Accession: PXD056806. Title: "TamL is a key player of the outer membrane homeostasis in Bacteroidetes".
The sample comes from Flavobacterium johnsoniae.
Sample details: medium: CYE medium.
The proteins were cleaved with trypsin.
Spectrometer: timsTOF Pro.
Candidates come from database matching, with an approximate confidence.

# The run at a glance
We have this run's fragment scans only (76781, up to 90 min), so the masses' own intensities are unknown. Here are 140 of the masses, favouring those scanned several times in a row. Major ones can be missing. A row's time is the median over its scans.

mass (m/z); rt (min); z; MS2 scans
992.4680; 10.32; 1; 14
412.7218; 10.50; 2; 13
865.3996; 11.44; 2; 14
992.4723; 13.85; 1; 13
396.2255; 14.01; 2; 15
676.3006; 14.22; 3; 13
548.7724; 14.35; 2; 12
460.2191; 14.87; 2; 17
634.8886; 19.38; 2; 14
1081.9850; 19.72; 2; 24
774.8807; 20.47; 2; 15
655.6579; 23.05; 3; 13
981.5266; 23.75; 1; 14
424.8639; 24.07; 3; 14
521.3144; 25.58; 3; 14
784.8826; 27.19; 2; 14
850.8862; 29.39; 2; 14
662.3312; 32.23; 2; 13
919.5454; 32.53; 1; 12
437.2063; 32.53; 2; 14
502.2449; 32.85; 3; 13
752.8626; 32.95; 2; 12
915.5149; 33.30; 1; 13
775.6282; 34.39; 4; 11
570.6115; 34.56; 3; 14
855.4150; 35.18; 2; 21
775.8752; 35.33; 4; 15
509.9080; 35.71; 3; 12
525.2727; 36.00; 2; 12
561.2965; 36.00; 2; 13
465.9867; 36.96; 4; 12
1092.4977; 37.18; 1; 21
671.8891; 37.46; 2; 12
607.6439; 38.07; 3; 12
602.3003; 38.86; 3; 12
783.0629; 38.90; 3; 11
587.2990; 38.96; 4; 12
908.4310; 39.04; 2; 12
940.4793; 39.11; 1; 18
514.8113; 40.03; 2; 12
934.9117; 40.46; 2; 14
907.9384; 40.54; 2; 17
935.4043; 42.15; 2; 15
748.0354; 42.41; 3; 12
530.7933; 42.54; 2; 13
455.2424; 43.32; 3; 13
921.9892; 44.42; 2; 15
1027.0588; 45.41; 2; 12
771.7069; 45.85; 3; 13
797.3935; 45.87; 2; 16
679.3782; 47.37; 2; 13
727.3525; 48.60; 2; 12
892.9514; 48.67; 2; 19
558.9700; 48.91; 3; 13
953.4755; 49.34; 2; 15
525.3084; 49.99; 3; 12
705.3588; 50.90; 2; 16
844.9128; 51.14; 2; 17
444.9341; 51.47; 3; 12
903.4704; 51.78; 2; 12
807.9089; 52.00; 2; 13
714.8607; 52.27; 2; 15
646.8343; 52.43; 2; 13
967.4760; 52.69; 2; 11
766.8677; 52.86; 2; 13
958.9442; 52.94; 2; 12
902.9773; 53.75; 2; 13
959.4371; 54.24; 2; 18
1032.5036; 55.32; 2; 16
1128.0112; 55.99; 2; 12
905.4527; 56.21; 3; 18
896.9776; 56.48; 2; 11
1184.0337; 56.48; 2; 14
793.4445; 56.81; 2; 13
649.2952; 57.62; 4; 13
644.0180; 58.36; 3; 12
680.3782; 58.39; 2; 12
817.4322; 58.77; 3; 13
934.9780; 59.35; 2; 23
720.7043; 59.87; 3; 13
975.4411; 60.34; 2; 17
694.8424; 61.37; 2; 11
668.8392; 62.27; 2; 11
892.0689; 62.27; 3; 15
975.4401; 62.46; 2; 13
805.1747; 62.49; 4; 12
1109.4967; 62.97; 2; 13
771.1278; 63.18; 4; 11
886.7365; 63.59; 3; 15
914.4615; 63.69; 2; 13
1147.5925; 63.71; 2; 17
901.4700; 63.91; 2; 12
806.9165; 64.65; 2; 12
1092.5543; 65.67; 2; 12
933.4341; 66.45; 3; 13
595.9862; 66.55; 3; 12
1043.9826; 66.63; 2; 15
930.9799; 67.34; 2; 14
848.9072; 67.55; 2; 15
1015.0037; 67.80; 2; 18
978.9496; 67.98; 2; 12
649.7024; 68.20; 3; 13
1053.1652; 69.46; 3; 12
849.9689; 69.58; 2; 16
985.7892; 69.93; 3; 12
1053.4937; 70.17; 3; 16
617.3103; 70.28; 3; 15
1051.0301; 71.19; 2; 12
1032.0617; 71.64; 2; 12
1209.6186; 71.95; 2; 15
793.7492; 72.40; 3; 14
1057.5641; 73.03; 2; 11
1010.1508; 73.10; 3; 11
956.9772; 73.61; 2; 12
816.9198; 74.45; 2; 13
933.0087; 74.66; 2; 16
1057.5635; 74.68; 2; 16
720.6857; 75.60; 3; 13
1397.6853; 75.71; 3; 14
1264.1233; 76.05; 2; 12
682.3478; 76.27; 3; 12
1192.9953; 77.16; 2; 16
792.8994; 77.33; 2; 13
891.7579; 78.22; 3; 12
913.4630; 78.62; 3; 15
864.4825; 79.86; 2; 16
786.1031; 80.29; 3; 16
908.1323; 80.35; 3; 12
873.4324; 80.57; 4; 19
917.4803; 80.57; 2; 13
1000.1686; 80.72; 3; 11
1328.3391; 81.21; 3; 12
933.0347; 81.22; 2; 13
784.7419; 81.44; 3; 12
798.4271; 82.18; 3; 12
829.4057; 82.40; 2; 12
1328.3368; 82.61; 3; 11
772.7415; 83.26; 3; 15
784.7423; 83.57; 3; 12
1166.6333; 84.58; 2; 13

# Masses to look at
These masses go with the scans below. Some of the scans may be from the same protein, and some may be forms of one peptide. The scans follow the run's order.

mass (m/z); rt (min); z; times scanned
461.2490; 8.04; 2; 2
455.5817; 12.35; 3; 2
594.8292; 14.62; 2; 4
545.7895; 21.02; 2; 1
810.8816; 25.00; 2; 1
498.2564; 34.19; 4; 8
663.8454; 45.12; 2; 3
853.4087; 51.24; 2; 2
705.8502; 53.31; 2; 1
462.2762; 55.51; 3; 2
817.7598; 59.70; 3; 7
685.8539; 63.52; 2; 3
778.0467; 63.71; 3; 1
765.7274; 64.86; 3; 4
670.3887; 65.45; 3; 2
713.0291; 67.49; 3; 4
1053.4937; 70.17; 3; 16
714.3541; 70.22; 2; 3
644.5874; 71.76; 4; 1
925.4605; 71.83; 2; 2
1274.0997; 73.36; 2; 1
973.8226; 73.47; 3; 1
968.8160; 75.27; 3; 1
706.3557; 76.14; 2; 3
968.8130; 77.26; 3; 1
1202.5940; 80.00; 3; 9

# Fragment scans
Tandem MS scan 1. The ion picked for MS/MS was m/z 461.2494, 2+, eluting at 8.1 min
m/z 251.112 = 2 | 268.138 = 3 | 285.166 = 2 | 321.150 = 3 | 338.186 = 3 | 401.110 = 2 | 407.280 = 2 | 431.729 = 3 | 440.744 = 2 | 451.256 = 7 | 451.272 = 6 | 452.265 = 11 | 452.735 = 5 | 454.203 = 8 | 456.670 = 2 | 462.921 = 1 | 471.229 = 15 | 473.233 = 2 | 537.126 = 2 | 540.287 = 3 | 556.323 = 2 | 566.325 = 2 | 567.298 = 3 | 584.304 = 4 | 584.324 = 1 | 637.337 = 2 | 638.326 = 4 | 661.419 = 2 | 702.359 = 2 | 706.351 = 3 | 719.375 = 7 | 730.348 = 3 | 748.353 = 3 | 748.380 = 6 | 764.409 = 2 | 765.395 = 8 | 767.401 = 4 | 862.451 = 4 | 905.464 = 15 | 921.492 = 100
Peak labels:
* 268.138 = b2-NH3
* 285.166 = b2
* 338.186 = y2
* 451.272 = y3
* 452.735 = precursor-NH3++
* 454.203 = b4-NH3
* 471.229 = b4
* 556.323 = a5
* 567.298 = b5-NH3
* 584.324 = b5
* 637.337 = y5
* 730.348 = b6-NH3
* 748.380 = y6-NH3
* 765.395 = y6
Leading candidate: RQADIYR - fairly confident

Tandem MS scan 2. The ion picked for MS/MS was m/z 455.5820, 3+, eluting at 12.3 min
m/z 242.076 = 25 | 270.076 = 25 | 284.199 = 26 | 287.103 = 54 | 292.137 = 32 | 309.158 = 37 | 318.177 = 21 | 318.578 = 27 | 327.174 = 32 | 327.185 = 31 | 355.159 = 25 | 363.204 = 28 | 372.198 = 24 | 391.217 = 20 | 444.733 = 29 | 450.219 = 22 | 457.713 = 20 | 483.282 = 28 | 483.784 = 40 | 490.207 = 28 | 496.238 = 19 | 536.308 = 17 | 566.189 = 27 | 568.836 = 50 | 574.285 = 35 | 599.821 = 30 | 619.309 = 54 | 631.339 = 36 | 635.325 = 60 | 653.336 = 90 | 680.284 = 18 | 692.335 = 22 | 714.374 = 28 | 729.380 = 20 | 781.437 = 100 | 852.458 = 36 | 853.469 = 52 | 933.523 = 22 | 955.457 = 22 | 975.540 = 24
Peak labels:
* 270.076 = b3-NH3
* 284.199 = GLL internal
* 287.103 = b3
* 318.177 = y3
* 327.174 = y6++
* 391.217 = y7++
* 483.282 = y9++
* 496.238 = b5-NH3
* 635.325 = y6-H2O
* 653.336 = y6
* 781.437 = y7
* 852.458 = y8
Leading candidate: DNGLLAKPTHGNK - confident

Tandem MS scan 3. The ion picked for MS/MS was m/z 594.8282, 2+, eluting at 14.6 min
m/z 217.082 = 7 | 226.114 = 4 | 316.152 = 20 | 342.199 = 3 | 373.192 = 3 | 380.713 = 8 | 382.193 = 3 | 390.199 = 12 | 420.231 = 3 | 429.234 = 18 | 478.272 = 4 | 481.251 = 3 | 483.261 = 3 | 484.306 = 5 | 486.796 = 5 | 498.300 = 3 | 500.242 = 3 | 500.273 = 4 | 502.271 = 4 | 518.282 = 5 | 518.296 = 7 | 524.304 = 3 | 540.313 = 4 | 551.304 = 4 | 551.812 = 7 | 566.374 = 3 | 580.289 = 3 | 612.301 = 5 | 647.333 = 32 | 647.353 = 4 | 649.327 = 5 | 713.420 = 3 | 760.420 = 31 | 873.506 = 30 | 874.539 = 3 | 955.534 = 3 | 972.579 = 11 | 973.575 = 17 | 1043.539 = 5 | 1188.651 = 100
Peak labels:
* 217.082 = b2
* 316.152 = b3
* 380.713 = y6++
* 390.199 = y3
* 429.234 = b4
* 478.272 = y8-NH3++
* 486.796 = y8++
* 500.273 = IEKE internal
* 518.296 = y4
* 524.304 = b5-H2O
* 551.304 = y9++
* 647.333 = y5
* 760.420 = y6
* 873.506 = y7
* 955.534 = y8-NH3
* 972.579 = y8
* 1188.651 = precursor
Leading candidate: SEVLIEKENK - confident

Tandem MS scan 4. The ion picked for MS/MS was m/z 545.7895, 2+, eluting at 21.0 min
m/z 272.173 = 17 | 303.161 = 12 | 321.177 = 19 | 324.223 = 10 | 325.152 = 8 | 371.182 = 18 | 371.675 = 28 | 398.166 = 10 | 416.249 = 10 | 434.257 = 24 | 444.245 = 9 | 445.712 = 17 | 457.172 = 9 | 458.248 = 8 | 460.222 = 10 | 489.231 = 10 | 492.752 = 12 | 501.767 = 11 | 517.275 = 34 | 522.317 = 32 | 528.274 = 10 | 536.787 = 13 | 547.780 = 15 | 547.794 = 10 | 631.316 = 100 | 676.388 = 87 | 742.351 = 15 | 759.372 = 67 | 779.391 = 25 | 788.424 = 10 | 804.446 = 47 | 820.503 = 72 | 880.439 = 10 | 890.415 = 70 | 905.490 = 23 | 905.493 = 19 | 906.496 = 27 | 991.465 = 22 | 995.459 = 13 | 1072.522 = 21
Peak labels:
* 321.177 = y3
* 398.166 = b4-NH3
* 416.249 = y4-H2O
* 434.257 = y4
* 444.245 = y8-H2O++
* 536.787 = precursor-H2O++
* 676.388 = y6
* 804.446 = y7
* 905.493 = y8
Leading candidate: ANTQEILSSK - confident
Likely also present: VTMQNLNDR (2+), giving b4 460.222, y4 517.275, y5 631.316, y6 759.372, y7 890.415, y8 991.465

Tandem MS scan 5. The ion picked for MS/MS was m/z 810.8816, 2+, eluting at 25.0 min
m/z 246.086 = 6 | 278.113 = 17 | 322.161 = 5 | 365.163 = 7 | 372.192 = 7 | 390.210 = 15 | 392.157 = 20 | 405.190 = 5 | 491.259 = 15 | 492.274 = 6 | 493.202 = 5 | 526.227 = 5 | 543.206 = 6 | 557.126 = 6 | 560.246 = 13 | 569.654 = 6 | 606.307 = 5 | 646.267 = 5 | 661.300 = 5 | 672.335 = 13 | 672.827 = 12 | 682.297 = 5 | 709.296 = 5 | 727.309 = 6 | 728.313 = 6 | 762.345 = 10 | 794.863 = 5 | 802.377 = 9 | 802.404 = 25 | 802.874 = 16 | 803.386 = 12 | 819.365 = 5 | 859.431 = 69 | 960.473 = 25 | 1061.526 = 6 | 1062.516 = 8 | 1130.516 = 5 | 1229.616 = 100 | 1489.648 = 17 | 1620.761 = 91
Peak labels:
* 278.113 = b2
* 390.210 = y4
* 392.157 = b3
* 491.259 = y5
* 560.246 = b5
* 606.307 = y13-H2O++
* 661.300 = b6
* 672.335 = y14++
* 762.345 = b7
* 802.377 = precursor-NH3++
* 802.404 = y8
* 802.874 = precursor-NH3++ 13C
* 819.365 = b8
* 859.431 = y9
* 960.473 = y10
* 1061.526 = y11
* 1130.516 = b11
* 1229.616 = y13
* 1620.761 = precursor
Leading candidate: YNNPATTGPDVTTGGR - confident

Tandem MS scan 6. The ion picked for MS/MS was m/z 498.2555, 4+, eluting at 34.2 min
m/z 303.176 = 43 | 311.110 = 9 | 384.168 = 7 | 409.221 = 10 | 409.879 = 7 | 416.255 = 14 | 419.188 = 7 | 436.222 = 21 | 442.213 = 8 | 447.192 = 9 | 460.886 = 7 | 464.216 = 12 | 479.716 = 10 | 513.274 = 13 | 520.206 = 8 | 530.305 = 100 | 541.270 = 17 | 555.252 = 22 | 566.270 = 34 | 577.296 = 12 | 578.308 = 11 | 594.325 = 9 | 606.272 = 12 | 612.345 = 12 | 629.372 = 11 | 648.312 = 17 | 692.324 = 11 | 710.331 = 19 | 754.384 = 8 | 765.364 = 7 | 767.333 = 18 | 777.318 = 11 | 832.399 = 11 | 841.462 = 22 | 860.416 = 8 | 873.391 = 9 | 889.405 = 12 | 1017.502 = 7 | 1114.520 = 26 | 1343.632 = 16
Peak labels:
* 303.176 = y3
* 416.255 = y4
* 447.192 = b4-NH3
* 464.216 = b4
* 513.274 = y5-NH3
* 530.305 = y5
* 566.270 = b10-H2O++
* 577.296 = b5
* 612.345 = y6-NH3
* 629.372 = y6
* 692.324 = b6
* 841.462 = y8
* 889.405 = b8-H2O
* 1017.502 = b9-H2O
* 1343.632 = b12-H2O
Leading candidate: KGDYLDTNKNPDVNLGAR - fairly confident

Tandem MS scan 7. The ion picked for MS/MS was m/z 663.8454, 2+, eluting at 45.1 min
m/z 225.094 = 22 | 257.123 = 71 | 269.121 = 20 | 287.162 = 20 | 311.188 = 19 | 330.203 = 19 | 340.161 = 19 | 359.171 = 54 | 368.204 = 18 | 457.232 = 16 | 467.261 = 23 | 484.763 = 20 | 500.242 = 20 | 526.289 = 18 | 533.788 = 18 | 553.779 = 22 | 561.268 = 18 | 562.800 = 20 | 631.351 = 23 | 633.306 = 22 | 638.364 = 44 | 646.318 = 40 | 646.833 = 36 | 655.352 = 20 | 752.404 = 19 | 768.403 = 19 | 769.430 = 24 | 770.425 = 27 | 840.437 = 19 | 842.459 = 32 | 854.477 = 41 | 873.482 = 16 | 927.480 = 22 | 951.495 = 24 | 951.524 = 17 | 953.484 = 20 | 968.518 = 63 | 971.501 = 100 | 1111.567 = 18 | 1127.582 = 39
Peak labels:
* 257.123 = b3
* 340.161 = QNP internal
* 359.171 = y3
* 484.763 = b9++
* 842.459 = y7
* 854.477 = b8
* 951.495 = b9-NH3
* 953.484 = y8-H2O
* 968.518 = b9
* 971.501 = y8
* 1127.582 = y10
Leading candidate: AQGVELKQNPGW - confident

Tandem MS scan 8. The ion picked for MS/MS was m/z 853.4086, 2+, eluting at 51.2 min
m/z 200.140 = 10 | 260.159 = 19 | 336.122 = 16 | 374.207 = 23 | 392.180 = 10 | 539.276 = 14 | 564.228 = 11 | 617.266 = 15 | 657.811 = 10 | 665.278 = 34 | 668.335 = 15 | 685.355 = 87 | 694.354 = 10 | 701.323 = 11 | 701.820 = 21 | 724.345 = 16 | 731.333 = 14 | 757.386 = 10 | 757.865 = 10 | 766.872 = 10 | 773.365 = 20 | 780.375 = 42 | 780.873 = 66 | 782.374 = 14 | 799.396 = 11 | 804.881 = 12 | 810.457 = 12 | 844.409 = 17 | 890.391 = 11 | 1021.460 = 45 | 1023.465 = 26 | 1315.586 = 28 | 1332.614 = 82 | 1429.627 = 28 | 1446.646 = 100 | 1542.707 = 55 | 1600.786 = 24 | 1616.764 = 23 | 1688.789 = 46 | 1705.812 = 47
Peak labels:
* 260.159 = y3
* 336.122 = b3
* 374.207 = y4
* 392.180 = DYL internal
* 564.228 = b5
* 617.266 = b11++
* 657.811 = b12-H2O++
* 665.278 = b6
* 668.335 = y7-NH3
* 685.355 = y7
* 780.375 = b14++
* 780.873 = b14++ 13C
* 782.374 = y8-NH3
* 799.396 = y8
* 844.409 = precursor-H2O++
* 890.391 = b8-NH3
* 1021.460 = b9
* 1315.586 = b12-NH3
* 1332.614 = b12
* 1429.627 = b13-NH3
* 1446.646 = b13
* 1542.707 = b14-NH3
* 1616.764 = b15
* 1705.812 = precursor
Leading candidate: GDYLDTNKNPDVNLGA - confident

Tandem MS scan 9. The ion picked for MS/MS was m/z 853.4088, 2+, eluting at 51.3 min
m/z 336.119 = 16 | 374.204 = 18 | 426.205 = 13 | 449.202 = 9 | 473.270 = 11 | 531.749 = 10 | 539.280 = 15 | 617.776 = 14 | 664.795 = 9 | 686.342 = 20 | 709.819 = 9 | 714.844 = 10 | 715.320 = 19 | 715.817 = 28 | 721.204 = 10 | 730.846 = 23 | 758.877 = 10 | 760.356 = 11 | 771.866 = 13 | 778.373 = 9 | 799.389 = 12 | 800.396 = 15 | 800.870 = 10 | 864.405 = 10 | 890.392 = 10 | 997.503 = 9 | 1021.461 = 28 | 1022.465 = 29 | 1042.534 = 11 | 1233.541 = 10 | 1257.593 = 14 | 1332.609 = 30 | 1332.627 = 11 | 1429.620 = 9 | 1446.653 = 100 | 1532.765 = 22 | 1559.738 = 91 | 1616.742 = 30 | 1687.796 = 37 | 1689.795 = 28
The same precursor as scan 8 and at about the same time. Shared peaks include that scan's b3, b9, b12, b13, b15, y4 and y8.
Peak labels:
* 336.119 = b3
* 374.204 = y4
* 449.202 = b4
* 473.270 = y5
* 539.280 = PDVNL internal
* 715.320 = b13-NH3++
* 715.817 = b13-NH3++ 13C
* 758.877 = y14-NH3++
* 771.866 = b14-NH3++
* 799.389 = y8
* 890.392 = b8-NH3
* 1021.461 = b9
* 1022.465 = b9 13C
* 1233.541 = b11
* 1332.609 = b12
* 1429.620 = b13-NH3
* 1446.653 = b13
* 1559.738 = b14
* 1616.742 = b15
Leading candidate: GDYLDTNKNPDVNLGA - confident

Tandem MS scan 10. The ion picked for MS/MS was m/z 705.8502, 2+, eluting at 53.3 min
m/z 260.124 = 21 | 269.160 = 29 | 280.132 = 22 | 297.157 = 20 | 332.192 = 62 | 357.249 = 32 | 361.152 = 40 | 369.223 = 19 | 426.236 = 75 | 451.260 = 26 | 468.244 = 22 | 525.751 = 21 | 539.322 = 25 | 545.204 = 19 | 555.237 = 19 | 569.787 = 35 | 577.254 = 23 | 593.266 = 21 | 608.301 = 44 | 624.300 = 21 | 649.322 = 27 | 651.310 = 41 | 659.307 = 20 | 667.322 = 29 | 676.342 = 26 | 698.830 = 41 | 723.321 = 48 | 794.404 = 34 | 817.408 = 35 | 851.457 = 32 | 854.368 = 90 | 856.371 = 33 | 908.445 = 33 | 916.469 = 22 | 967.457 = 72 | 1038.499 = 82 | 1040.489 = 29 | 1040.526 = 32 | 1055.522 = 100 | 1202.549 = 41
Peak labels:
* 260.124 = b3
* 426.236 = b5-H2O
* 539.322 = b6-H2O
* 608.301 = y5
* 723.321 = y6
* 854.368 = y7
* 967.457 = y8
* 1038.499 = y9
Leading candidate: TASLAIMN[Deamidated]NPSYK - fairly confident

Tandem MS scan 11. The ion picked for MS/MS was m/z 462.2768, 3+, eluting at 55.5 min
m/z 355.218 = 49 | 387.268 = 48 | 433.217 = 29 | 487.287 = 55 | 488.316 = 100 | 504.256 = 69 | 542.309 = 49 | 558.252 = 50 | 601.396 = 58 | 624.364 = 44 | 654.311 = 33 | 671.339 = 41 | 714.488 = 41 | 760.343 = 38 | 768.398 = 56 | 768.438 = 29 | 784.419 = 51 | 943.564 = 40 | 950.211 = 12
Peak labels:
* 387.268 = y3
* 488.316 = y4
* 601.396 = y5
* 654.311 = b6-NH3
* 671.339 = b6
* 714.488 = y6
* 784.419 = b7
* 943.564 = y8
Leading candidate: IAEKNDLITLVR - fairly confident

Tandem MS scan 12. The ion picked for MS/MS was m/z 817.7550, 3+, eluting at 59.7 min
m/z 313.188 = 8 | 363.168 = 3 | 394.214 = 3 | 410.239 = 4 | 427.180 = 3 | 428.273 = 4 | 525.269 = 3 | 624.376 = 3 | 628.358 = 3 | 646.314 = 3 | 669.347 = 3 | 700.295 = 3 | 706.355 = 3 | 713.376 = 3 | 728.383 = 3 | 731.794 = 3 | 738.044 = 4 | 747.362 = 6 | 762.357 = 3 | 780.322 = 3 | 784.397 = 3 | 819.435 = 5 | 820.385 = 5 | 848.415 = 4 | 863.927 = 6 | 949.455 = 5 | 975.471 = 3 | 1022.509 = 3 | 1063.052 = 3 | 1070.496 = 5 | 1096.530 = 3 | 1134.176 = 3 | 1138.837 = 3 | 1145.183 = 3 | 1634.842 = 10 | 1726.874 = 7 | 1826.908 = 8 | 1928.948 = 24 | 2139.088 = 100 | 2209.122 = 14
Peak labels:
* 313.188 = b4
* 410.239 = b5
* 428.273 = y3
* 624.376 = b7
* 863.927 = y17++
* 1726.874 = y17
* 1928.948 = y19
* 2139.088 = y21
Leading candidate: AGIAPLTTDGVNASAGGVQIN[Deamidated]DPRR - doubtful / AGIAPLTTDGVN[Deamidated]ASAGGVQINDPRR - doubtful / AGIAPLTTDGVNASAGGVQ[Deamidated]INDPRR - doubtful

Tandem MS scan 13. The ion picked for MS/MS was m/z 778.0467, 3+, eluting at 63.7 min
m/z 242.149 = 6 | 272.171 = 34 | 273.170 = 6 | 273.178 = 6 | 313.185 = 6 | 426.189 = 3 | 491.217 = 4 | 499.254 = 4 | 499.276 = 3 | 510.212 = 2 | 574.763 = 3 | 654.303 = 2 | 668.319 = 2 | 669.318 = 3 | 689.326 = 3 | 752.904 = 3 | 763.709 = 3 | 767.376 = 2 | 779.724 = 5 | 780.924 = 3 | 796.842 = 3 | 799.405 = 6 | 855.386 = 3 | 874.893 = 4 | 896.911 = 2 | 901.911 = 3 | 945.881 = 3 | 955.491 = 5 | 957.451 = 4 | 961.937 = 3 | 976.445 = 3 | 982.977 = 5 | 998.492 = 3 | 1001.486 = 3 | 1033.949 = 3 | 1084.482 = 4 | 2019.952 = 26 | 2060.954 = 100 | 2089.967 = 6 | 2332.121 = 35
Peak labels:
* 242.149 = b3
* 272.171 = y2
* 313.185 = b4
* 955.491 = y9
* 961.937 = y19++
* 2019.952 = y20
* 2060.954 = b22
* 2332.121 = precursor
Leading candidate: AGIAPLTTDGVNASAGGVQINDPR + a calcium ion in place of two protons (+37.947 Da) (site open) - tentative

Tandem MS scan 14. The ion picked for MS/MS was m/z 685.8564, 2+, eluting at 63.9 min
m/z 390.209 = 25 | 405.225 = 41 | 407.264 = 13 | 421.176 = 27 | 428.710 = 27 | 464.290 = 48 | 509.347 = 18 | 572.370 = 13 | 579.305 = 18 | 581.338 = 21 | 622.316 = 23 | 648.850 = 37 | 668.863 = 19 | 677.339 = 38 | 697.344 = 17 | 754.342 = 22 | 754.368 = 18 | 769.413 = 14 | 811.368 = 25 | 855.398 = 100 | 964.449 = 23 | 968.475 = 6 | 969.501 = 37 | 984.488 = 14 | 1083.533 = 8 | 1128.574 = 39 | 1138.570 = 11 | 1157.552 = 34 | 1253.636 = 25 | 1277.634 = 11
Peak labels:
* 390.209 = b3
* 407.264 = y3
* 464.290 = y4
* 579.305 = y5
* 677.339 = precursor-NH3++
* 964.449 = b9
* 1128.574 = y10
Leading candidate: KNFGPFTDGFIK - fairly confident

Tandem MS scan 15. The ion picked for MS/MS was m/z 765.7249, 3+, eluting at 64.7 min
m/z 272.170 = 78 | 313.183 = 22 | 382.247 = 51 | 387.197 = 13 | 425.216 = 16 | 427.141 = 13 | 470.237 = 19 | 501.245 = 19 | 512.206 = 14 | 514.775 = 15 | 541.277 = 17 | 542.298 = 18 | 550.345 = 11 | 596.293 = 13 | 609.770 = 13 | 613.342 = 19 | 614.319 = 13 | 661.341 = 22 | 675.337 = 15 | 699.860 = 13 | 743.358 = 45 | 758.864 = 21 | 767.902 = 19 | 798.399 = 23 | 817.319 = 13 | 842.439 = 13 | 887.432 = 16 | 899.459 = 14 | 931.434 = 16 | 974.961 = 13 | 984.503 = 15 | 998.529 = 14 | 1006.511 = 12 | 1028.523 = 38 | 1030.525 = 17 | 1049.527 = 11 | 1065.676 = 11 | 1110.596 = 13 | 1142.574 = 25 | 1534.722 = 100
Peak labels:
* 272.170 = y2
* 313.183 = b4
* 387.197 = y3
* 470.237 = y9-NH3++
* 501.245 = y4
* 614.319 = y5
* 699.860 = y14++
* 743.358 = y6
* 842.439 = y7
* 899.459 = y8
* 1110.596 = b12
Leading candidate: AGIAPLTTDGVNASAGGVQ[Deamidated]INDPR - fairly confident

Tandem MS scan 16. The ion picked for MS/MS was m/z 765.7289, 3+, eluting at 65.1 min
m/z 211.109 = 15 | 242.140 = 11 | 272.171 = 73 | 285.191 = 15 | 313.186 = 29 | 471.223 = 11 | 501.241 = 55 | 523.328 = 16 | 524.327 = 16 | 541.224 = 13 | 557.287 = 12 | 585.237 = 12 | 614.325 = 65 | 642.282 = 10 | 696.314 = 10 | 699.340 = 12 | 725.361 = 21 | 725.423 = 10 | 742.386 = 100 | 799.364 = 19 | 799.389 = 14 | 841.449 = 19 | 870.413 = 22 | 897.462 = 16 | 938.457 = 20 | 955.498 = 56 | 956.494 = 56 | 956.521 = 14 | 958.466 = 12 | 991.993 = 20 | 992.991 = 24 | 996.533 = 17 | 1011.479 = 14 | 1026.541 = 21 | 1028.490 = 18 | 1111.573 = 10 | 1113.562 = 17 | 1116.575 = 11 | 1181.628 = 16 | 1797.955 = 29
The same precursor as scan 15 and at about the same time. A modification may sit on another residue here, which would move the fragments between the two sites. Recurring here: scan 15's b4, y2, y4 and y5.
Peak labels:
* 272.171 = y2
* 285.191 = a4
* 313.186 = b4
* 471.223 = QIND internal
* 501.241 = y4
* 523.328 = b6
* 557.287 = y11++
* 614.325 = y5
* 725.361 = y6-NH3
* 725.423 = b8
* 742.386 = y6
* 841.449 = y7
* 897.462 = b10
* 938.457 = y9-NH3
* 955.498 = y9
* 956.494 = y9 13C
* 991.993 = y20++
* 996.533 = b11
* 1026.541 = y10
* 1111.573 = b12
* 1113.562 = y11
Leading candidate: AGIAPLTTDGVN[Deamidated]ASAGGVQINDPR - leaning / AGIAPLTTDGVNASAGGVQINDPR at M+1 - doubtful

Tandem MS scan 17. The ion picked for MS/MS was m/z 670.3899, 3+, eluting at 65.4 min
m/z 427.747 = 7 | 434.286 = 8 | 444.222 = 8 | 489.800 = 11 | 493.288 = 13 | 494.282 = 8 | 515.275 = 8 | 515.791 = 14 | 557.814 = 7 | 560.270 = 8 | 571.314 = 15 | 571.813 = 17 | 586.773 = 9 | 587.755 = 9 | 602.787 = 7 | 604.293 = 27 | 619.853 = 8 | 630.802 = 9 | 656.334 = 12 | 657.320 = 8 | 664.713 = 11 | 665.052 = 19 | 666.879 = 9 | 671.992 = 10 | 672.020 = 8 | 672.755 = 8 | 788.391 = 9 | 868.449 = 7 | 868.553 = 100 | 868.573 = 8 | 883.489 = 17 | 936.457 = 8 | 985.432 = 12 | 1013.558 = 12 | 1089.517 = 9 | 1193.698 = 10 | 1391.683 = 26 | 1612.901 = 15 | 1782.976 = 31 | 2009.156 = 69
Peak labels:
* 489.800 = y9-H2O++
* 571.314 = b10++
* 571.813 = b10++ 13C
* 664.713 = precursor-NH3+++
* 665.052 = precursor-NH3+++ 13C
* 868.553 = y8
* 883.489 = y16-NH3++
* 1013.558 = b9
* 1612.901 = y14
* 1782.976 = y16
* 2009.156 = precursor
Leading candidate: LLAVHHENVQPDILILGK - tentative

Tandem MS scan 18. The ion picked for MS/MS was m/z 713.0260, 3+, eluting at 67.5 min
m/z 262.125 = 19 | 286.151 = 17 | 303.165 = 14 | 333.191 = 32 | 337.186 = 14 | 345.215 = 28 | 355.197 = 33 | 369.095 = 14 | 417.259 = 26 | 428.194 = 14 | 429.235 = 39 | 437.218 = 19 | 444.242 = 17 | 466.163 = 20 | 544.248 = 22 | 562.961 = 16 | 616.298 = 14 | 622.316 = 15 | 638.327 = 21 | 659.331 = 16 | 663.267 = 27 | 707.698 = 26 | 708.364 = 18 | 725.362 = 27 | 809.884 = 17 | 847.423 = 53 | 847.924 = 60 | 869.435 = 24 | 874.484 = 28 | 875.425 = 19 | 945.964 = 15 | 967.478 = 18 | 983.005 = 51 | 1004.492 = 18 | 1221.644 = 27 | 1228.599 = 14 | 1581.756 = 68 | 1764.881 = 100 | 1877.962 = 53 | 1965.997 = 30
Peak labels:
* 333.191 = y2
* 355.197 = b4-H2O
* 429.235 = y7-NH3++
* 444.242 = b5
* 659.331 = y11-H2O++
* 725.362 = y12++
* 847.423 = y14++
* 847.924 = y14++ 13C
* 874.484 = y7
* 983.005 = y17++
* 1221.644 = y10
* 1764.881 = y15
* 1877.962 = y16
Leading candidate: TASLAIMNNPSYKLNADWK - fairly confident

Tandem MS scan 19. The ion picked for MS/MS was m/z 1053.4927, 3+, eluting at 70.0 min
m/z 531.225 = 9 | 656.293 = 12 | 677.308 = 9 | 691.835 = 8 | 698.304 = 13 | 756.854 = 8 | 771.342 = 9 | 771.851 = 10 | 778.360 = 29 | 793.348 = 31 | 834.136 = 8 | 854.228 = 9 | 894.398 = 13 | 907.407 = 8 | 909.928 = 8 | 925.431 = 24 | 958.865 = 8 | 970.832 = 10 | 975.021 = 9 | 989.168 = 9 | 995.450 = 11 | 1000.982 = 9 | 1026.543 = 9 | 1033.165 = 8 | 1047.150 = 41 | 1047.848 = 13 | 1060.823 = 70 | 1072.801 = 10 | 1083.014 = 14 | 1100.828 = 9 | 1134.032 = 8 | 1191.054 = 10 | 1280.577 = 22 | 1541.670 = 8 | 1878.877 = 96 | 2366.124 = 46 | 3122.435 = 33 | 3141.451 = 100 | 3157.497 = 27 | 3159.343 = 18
Peak labels:
* 531.225 = b5
* 656.293 = y13++
* 677.308 = y7
* 698.304 = y14-NH3++
* 778.360 = y8
* 793.348 = b7
* 894.398 = b8
* 907.407 = y9-H2O
* 925.431 = y9
* 995.450 = b9
* 1280.577 = b12
* 1878.877 = y18
* 2366.124 = y23
Leading candidate: WAADSYVTTN[Deamidated]GLPIQQTGNSQFTGDDTAAK - fairly confident

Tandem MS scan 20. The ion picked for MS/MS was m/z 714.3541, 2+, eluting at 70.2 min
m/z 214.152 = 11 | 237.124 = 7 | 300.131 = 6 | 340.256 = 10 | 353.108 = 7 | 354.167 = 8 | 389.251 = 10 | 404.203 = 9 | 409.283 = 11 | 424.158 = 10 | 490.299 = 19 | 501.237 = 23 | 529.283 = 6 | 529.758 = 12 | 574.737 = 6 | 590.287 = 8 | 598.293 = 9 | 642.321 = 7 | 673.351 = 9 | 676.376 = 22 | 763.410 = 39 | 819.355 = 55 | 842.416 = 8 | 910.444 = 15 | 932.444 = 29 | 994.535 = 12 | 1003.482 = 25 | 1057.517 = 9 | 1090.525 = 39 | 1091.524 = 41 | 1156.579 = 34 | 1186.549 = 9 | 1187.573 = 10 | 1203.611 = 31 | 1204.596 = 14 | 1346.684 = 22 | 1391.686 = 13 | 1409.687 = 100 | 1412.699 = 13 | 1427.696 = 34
Peak labels:
* 214.152 = a2
* 354.167 = b3-NH3
* 389.251 = y3
* 490.299 = y4
* 501.237 = b4-NH3
* 676.376 = y5
* 763.410 = y6
* 910.444 = y7
* 1057.517 = y8
* 1186.549 = y9
* 1427.696 = precursor
Leading candidate: QIEFM[Oxidation]SWTTLR - confident

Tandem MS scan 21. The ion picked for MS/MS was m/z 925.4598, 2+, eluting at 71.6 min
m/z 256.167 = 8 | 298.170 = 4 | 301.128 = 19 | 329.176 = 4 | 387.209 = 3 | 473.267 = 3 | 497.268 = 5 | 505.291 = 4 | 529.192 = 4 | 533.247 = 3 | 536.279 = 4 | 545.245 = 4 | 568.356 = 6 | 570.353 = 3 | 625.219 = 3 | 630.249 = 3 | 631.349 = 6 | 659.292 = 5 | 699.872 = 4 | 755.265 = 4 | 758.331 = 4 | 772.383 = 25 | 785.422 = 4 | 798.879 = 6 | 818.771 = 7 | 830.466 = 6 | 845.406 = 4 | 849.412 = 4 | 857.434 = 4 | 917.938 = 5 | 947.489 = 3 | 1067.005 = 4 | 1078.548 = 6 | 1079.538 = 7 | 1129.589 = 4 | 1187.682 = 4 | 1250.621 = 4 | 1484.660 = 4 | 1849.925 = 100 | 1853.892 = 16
Peak labels:
* 301.128 = b2
* 545.245 = b4
* 659.292 = b5
* 772.383 = b6
* 1078.548 = y9
Leading candidate: HYLMNIPTNDIDLYK - fairly confident

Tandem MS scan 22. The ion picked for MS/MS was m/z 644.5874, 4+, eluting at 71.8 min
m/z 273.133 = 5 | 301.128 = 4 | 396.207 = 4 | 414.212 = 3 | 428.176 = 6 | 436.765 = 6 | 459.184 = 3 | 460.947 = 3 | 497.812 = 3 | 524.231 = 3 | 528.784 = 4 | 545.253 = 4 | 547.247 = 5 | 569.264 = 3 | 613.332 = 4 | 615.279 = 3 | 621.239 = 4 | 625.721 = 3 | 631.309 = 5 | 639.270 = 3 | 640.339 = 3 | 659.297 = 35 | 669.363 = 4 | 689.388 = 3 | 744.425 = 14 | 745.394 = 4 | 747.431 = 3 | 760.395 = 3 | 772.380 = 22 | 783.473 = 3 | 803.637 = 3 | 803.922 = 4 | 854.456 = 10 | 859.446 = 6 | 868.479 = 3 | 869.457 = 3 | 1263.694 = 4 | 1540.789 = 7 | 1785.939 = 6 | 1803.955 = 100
Compared with scan 21, this peptide measures about 725.42 Da heavier. The peaks in common include scan 21's b2, b4, b5 and b6. Shifted by that mass: that scan's y9 to 1803.955 (y16 here).
Peak labels:
* 273.133 = b4++
* 301.128 = b2
* 396.207 = b3-H2O
* 414.212 = b3
* 428.176 = PTND internal
* 436.765 = y8++
* 545.253 = b4
* 640.339 = precursor-NH3++++
* 659.297 = b5
* 744.425 = y7
* 772.380 = b6
* 1263.694 = y11
* 1785.939 = y16-H2O
* 1803.955 = y16
Leading candidate: HYLMNIPTNDIDLYKAQGVELK - fairly confident

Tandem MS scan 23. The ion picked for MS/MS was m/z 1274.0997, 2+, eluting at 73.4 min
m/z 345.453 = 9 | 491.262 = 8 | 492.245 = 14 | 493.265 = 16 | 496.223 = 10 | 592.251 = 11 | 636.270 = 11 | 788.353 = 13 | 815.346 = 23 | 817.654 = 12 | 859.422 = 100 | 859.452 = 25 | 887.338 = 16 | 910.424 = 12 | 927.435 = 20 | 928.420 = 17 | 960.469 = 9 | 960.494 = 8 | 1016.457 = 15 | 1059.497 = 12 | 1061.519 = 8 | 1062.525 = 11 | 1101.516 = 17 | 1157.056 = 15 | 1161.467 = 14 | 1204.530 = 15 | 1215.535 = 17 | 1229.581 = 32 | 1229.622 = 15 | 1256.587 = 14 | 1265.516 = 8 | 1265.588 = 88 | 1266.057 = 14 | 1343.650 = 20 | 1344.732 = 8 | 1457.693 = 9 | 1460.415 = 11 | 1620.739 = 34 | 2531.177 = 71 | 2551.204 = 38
Against scan 5, this peptide measures about 926.44 Da heavier. Recurring here: that scan's y5, y9, y10, y11 and y13. Shifted by that mass: scan 5's b2 to 1204.530 (b10 here).
Peak labels:
* 491.262 = y5
* 859.422 = y9
* 927.435 = b8
* 960.469 = y10
* 1061.519 = y11
* 1062.525 = y11 13C
* 1204.530 = b10
* 1229.622 = y13
* 1265.588 = precursor-NH3++
* 1343.650 = y14
* 1457.693 = y15
* 1620.739 = y16
Leading candidate: MSGYVFELYNNPATTGPDVTTGGR - fairly confident

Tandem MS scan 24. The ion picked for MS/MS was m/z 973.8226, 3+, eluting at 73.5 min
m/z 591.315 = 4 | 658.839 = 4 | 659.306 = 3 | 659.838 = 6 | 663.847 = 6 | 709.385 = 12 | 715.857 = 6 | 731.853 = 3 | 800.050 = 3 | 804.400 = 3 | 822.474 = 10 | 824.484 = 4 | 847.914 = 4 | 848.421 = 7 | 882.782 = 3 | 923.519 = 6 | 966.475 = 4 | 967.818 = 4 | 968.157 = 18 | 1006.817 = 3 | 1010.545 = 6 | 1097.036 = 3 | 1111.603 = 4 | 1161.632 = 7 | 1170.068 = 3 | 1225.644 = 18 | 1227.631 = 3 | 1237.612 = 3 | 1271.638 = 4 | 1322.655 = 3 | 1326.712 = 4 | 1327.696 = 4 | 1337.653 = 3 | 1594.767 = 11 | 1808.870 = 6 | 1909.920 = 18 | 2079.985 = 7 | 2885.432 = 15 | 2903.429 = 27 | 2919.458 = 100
Peak labels:
* 591.315 = b5
* 658.839 = b11++
* 663.847 = y12++
* 709.385 = y6
* 715.857 = b12++
* 822.474 = y7
* 847.914 = b14++
* 848.421 = b14++ 13C
* 923.519 = y8
* 966.475 = y17++
* 967.818 = precursor-H2O+++
* 968.157 = precursor-NH3+++
* 1010.545 = y9
* 1097.036 = b19-H2O++
* 1111.603 = y10
* 1170.068 = b20++
* 1225.644 = y11
* 1271.638 = y22++
* 1326.712 = y12
* 1808.870 = b15
* 1909.920 = b16
* 2079.985 = b18-H2O
* 2919.458 = precursor
Leading candidate: YLTNVLM[Oxidation]HSLQNYTNTSTIQYGLTK - tentative / YLTNVIM[Oxidation]HSLQNYTNTSTIQYGLTK - tentative

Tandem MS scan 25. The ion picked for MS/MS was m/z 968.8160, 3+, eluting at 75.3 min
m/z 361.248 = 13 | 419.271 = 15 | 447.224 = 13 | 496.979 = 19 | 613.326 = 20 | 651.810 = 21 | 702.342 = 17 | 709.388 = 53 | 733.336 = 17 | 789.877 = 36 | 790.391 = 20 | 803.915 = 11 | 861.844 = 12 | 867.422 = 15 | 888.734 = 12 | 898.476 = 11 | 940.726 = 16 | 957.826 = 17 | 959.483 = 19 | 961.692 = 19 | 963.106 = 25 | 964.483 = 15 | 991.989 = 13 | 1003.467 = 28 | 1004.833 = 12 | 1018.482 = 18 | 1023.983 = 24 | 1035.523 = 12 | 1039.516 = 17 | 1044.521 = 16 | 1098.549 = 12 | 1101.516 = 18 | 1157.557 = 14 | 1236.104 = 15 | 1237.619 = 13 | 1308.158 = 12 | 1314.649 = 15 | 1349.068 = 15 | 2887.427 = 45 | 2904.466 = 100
Peak labels:
* 361.248 = y3
* 613.326 = y11++
* 709.388 = y6
* 789.877 = b13++
* 1035.523 = y18++
* 1098.549 = b19++
* 1157.557 = y20++
* 1314.649 = y23++
* 2904.466 = precursor
Leading candidate: YLTNVLMHSLQN[Deamidated]YTNTSTIQYGLTK - doubtful / YLTNVLMHSLQ[Deamidated]NYTNTSTIQYGLTK - doubtful / YLTNVIMHSLQ[Deamidated]NYTNTSTIQYGLTK - doubtful

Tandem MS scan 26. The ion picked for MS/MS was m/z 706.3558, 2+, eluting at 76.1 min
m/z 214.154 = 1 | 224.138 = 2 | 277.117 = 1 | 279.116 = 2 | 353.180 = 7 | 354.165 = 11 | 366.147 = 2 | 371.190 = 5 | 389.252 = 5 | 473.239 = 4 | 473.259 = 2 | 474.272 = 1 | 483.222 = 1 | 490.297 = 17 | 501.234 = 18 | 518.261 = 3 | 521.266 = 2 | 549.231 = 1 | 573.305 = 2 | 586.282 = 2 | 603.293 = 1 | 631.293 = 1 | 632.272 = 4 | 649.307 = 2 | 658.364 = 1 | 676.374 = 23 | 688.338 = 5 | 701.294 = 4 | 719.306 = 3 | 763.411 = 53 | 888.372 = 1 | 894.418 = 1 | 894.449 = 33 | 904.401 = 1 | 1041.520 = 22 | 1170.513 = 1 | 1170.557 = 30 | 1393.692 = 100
Compared with scan 20, the neutral mass is about 16.00 Da lighter. Recurring here: scan 20's y3, y4, y5 and y6. Shifted by that mass: scan 20's y7 to 894.449, y8 to 1041.520, y9 to 1170.557.
Peak labels:
* 214.154 = a2
* 224.138 = b2-H2O
* 277.117 = EF internal
* 279.116 = FM internal
* 353.180 = b3-H2O
* 354.165 = b3-NH3
* 366.147 = FMS internal
* 371.190 = b3
* 389.252 = y3
* 490.297 = y4
* 501.234 = b4-NH3
* 518.261 = b4
* 521.266 = y8++
* 631.293 = b5-H2O
* 632.272 = b5-NH3
* 649.307 = b5
* 658.364 = y5-H2O
* 676.374 = y5
* 719.306 = b6-NH3
* 763.411 = y6
* 894.449 = y7
* 904.401 = b7-H2O
* 1041.520 = y8
* 1170.557 = y9
Leading candidate: QIEFMSWTTLR - confident

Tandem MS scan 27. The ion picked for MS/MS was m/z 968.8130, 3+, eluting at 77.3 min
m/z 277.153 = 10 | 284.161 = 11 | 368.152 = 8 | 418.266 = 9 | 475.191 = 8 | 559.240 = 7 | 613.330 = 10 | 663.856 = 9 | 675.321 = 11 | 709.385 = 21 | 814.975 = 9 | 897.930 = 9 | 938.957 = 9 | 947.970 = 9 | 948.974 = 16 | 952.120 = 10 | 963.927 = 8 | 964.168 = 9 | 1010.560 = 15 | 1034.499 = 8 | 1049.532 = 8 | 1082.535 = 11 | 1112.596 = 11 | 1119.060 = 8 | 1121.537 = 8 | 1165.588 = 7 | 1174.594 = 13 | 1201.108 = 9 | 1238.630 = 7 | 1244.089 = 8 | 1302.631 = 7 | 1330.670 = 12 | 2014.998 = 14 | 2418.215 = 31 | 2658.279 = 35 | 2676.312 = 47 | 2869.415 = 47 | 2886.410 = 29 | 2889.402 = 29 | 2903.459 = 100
Peak labels:
* 277.153 = b2
* 418.266 = y4
* 613.330 = y11++
* 663.856 = y12++
* 709.385 = y6
* 938.957 = b16-H2O++
* 947.970 = b16++
* 1010.560 = y9
* 1244.089 = b21++
Leading candidate: YLTNVLMHSLQN[Deamidated]YTNTSTIQYGLTK - doubtful / YLTNVIMHSLQN[Deamidated]YTNTSTIQYGLTK - doubtful / YLTN[Deamidated]VLMHSLQNYTNTSTIQYGLTK - doubtful / YLTNVLMHSLQ[Deamidated]NYTNTSTIQYGLTK - doubtful

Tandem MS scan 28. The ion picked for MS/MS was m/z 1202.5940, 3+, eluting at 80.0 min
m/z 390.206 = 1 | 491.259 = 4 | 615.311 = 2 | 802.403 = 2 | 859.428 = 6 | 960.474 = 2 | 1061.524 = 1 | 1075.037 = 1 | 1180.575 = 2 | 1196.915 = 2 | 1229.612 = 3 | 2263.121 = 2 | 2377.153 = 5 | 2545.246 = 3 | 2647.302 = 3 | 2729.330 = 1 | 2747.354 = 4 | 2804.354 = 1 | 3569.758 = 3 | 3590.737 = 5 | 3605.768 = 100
Against scan 23, this peptide measures about 1058.58 Da heavier. The peaks in common include that scan's y5, y9, y10, y11 and y13. Shifted by that mass: scan 23's b10 to 2263.121 (b21 here).
Peak labels:
* 390.206 = y4
* 491.259 = y5
* 615.311 = y13++
* 802.403 = y8
* 859.428 = y9
* 960.474 = y10
* 1061.524 = y11
* 1075.037 = b20++
* 1180.575 = b22-NH3++
* 1196.915 = precursor-NH3+++
* 1229.612 = y13
* 2263.121 = b21
* 2377.153 = b22
* 2545.246 = b24
* 2729.330 = b26-H2O
* 2747.354 = b26
* 2804.354 = b27
* 3605.768 = precursor
Leading candidate: GKPFGTTALVSMSGYVFELYNNPATTGPDVTTGGR - fairly confident

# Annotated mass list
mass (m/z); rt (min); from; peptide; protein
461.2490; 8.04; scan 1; RQADIYR; RagB/SusD domain protein (A5FAF6)
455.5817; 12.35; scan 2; DNGLLAKPTHGNK; ornithine aminotransferase (A5FAX1)
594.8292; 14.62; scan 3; SEVLIEKENK; ornithine aminotransferase (A5FAX1)
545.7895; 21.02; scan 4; ANTQEILSSK; ornithine aminotransferase (A5FAX1)
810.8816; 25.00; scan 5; YNNPATTGPDVTTGGR; RagB/SusD domain protein (A5FAF6)
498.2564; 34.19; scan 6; KGDYLDTNKNPDVNLGAR; RagB/SusD domain protein (A5FAF6)
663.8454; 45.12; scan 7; AQGVELKQNPGW; RagB/SusD domain protein (A5FAF6)
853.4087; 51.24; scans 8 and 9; GDYLDTNKNPDVNLGA; RagB/SusD domain protein (A5FAF6)
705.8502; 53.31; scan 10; TASLAIMN[Deamidated]NPSYK; RagB/SusD domain protein (A5FAF6)
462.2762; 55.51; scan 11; IAEKNDLITLVR; ornithine aminotransferase (A5FAX1)
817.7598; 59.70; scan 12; AGIAPLTTDGVNASAGGVQIN[Deamidated]DPRR (only a guess); RagB/SusD domain protein (A5FAF6), if the peptide is right
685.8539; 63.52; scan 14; KNFGPFTDGFIK; ornithine aminotransferase (A5FAX1)
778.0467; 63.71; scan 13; AGIAPLTTDGVNASAGGVQINDPR with a calcium ion in place of two protons (+37.947 Da); the site is not settled (only a guess); RagB/SusD domain protein (A5FAF6), if the peptide is right
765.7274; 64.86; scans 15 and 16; AGIAPLTTDGVNASAGGVQ[Deamidated]INDPR; RagB/SusD domain protein (A5FAF6)
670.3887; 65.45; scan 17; LLAVHHENVQPDILILGK (uncertain); ornithine aminotransferase (A5FAX1), if the peptide is right
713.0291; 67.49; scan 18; TASLAIMNNPSYKLNADWK; RagB/SusD domain protein (A5FAF6)
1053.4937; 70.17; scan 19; WAADSYVTTN[Deamidated]GLPIQQTGNSQFTGDDTAAK; RagB/SusD domain protein (A5FAF6)
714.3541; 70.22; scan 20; QIEFM[Oxidation]SWTTLR; RagB/SusD domain protein (A5FAF6)
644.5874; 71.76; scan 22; HYLMNIPTNDIDLYKAQGVELK; RagB/SusD domain protein (A5FAF6)
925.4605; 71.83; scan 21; HYLMNIPTNDIDLYK; RagB/SusD domain protein (A5FAF6)
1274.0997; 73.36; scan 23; MSGYVFELYNNPATTGPDVTTGGR; RagB/SusD domain protein (A5FAF6)
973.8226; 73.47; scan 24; YLTNVLM[Oxidation]HSLQNYTNTSTIQYGLTK (I or L uncertain); RagB/SusD domain protein (A5FAF6)
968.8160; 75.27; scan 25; YLTNVLMHSLQN[Deamidated]YTNTSTIQYGLTK (only a guess); RagB/SusD domain protein (A5FAF6), if the peptide is right
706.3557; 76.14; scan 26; QIEFMSWTTLR; RagB/SusD domain protein (A5FAF6)
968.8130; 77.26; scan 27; YLTNVLMHSLQN[Deamidated]YTNTSTIQYGLTK (only a guess); RagB/SusD domain protein (A5FAF6), if the peptide is right
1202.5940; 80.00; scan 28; GKPFGTTALVSMSGYVFELYNNPATTGPDVTTGGR; RagB/SusD domain protein (A5FAF6)

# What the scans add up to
- Scans 1, 5, 6, 7, 8, 9, 10, 15, 16, 18, 19, 20, 21, 22, 23, 24, 26 and 28: 15 peptides of RagB/SusD domain protein (Fjoh_4815, A5FAF6). These scans cover residues 246-264, 284-338, 360-394, 437-460, 484-500, 503-520 and 551-577 of its 577 residues. Scans 12, 13, 25 and 27 may belong here too.
- Scans 2, 3, 4, 11 and 14: 5 peptides of ornithine aminotransferase (Fjoh_4657, A5FAX1). These scans cover residues 2-21, 167-178, 336-347 and 375-387 of its 417 residues. Scan 17 may belong here too.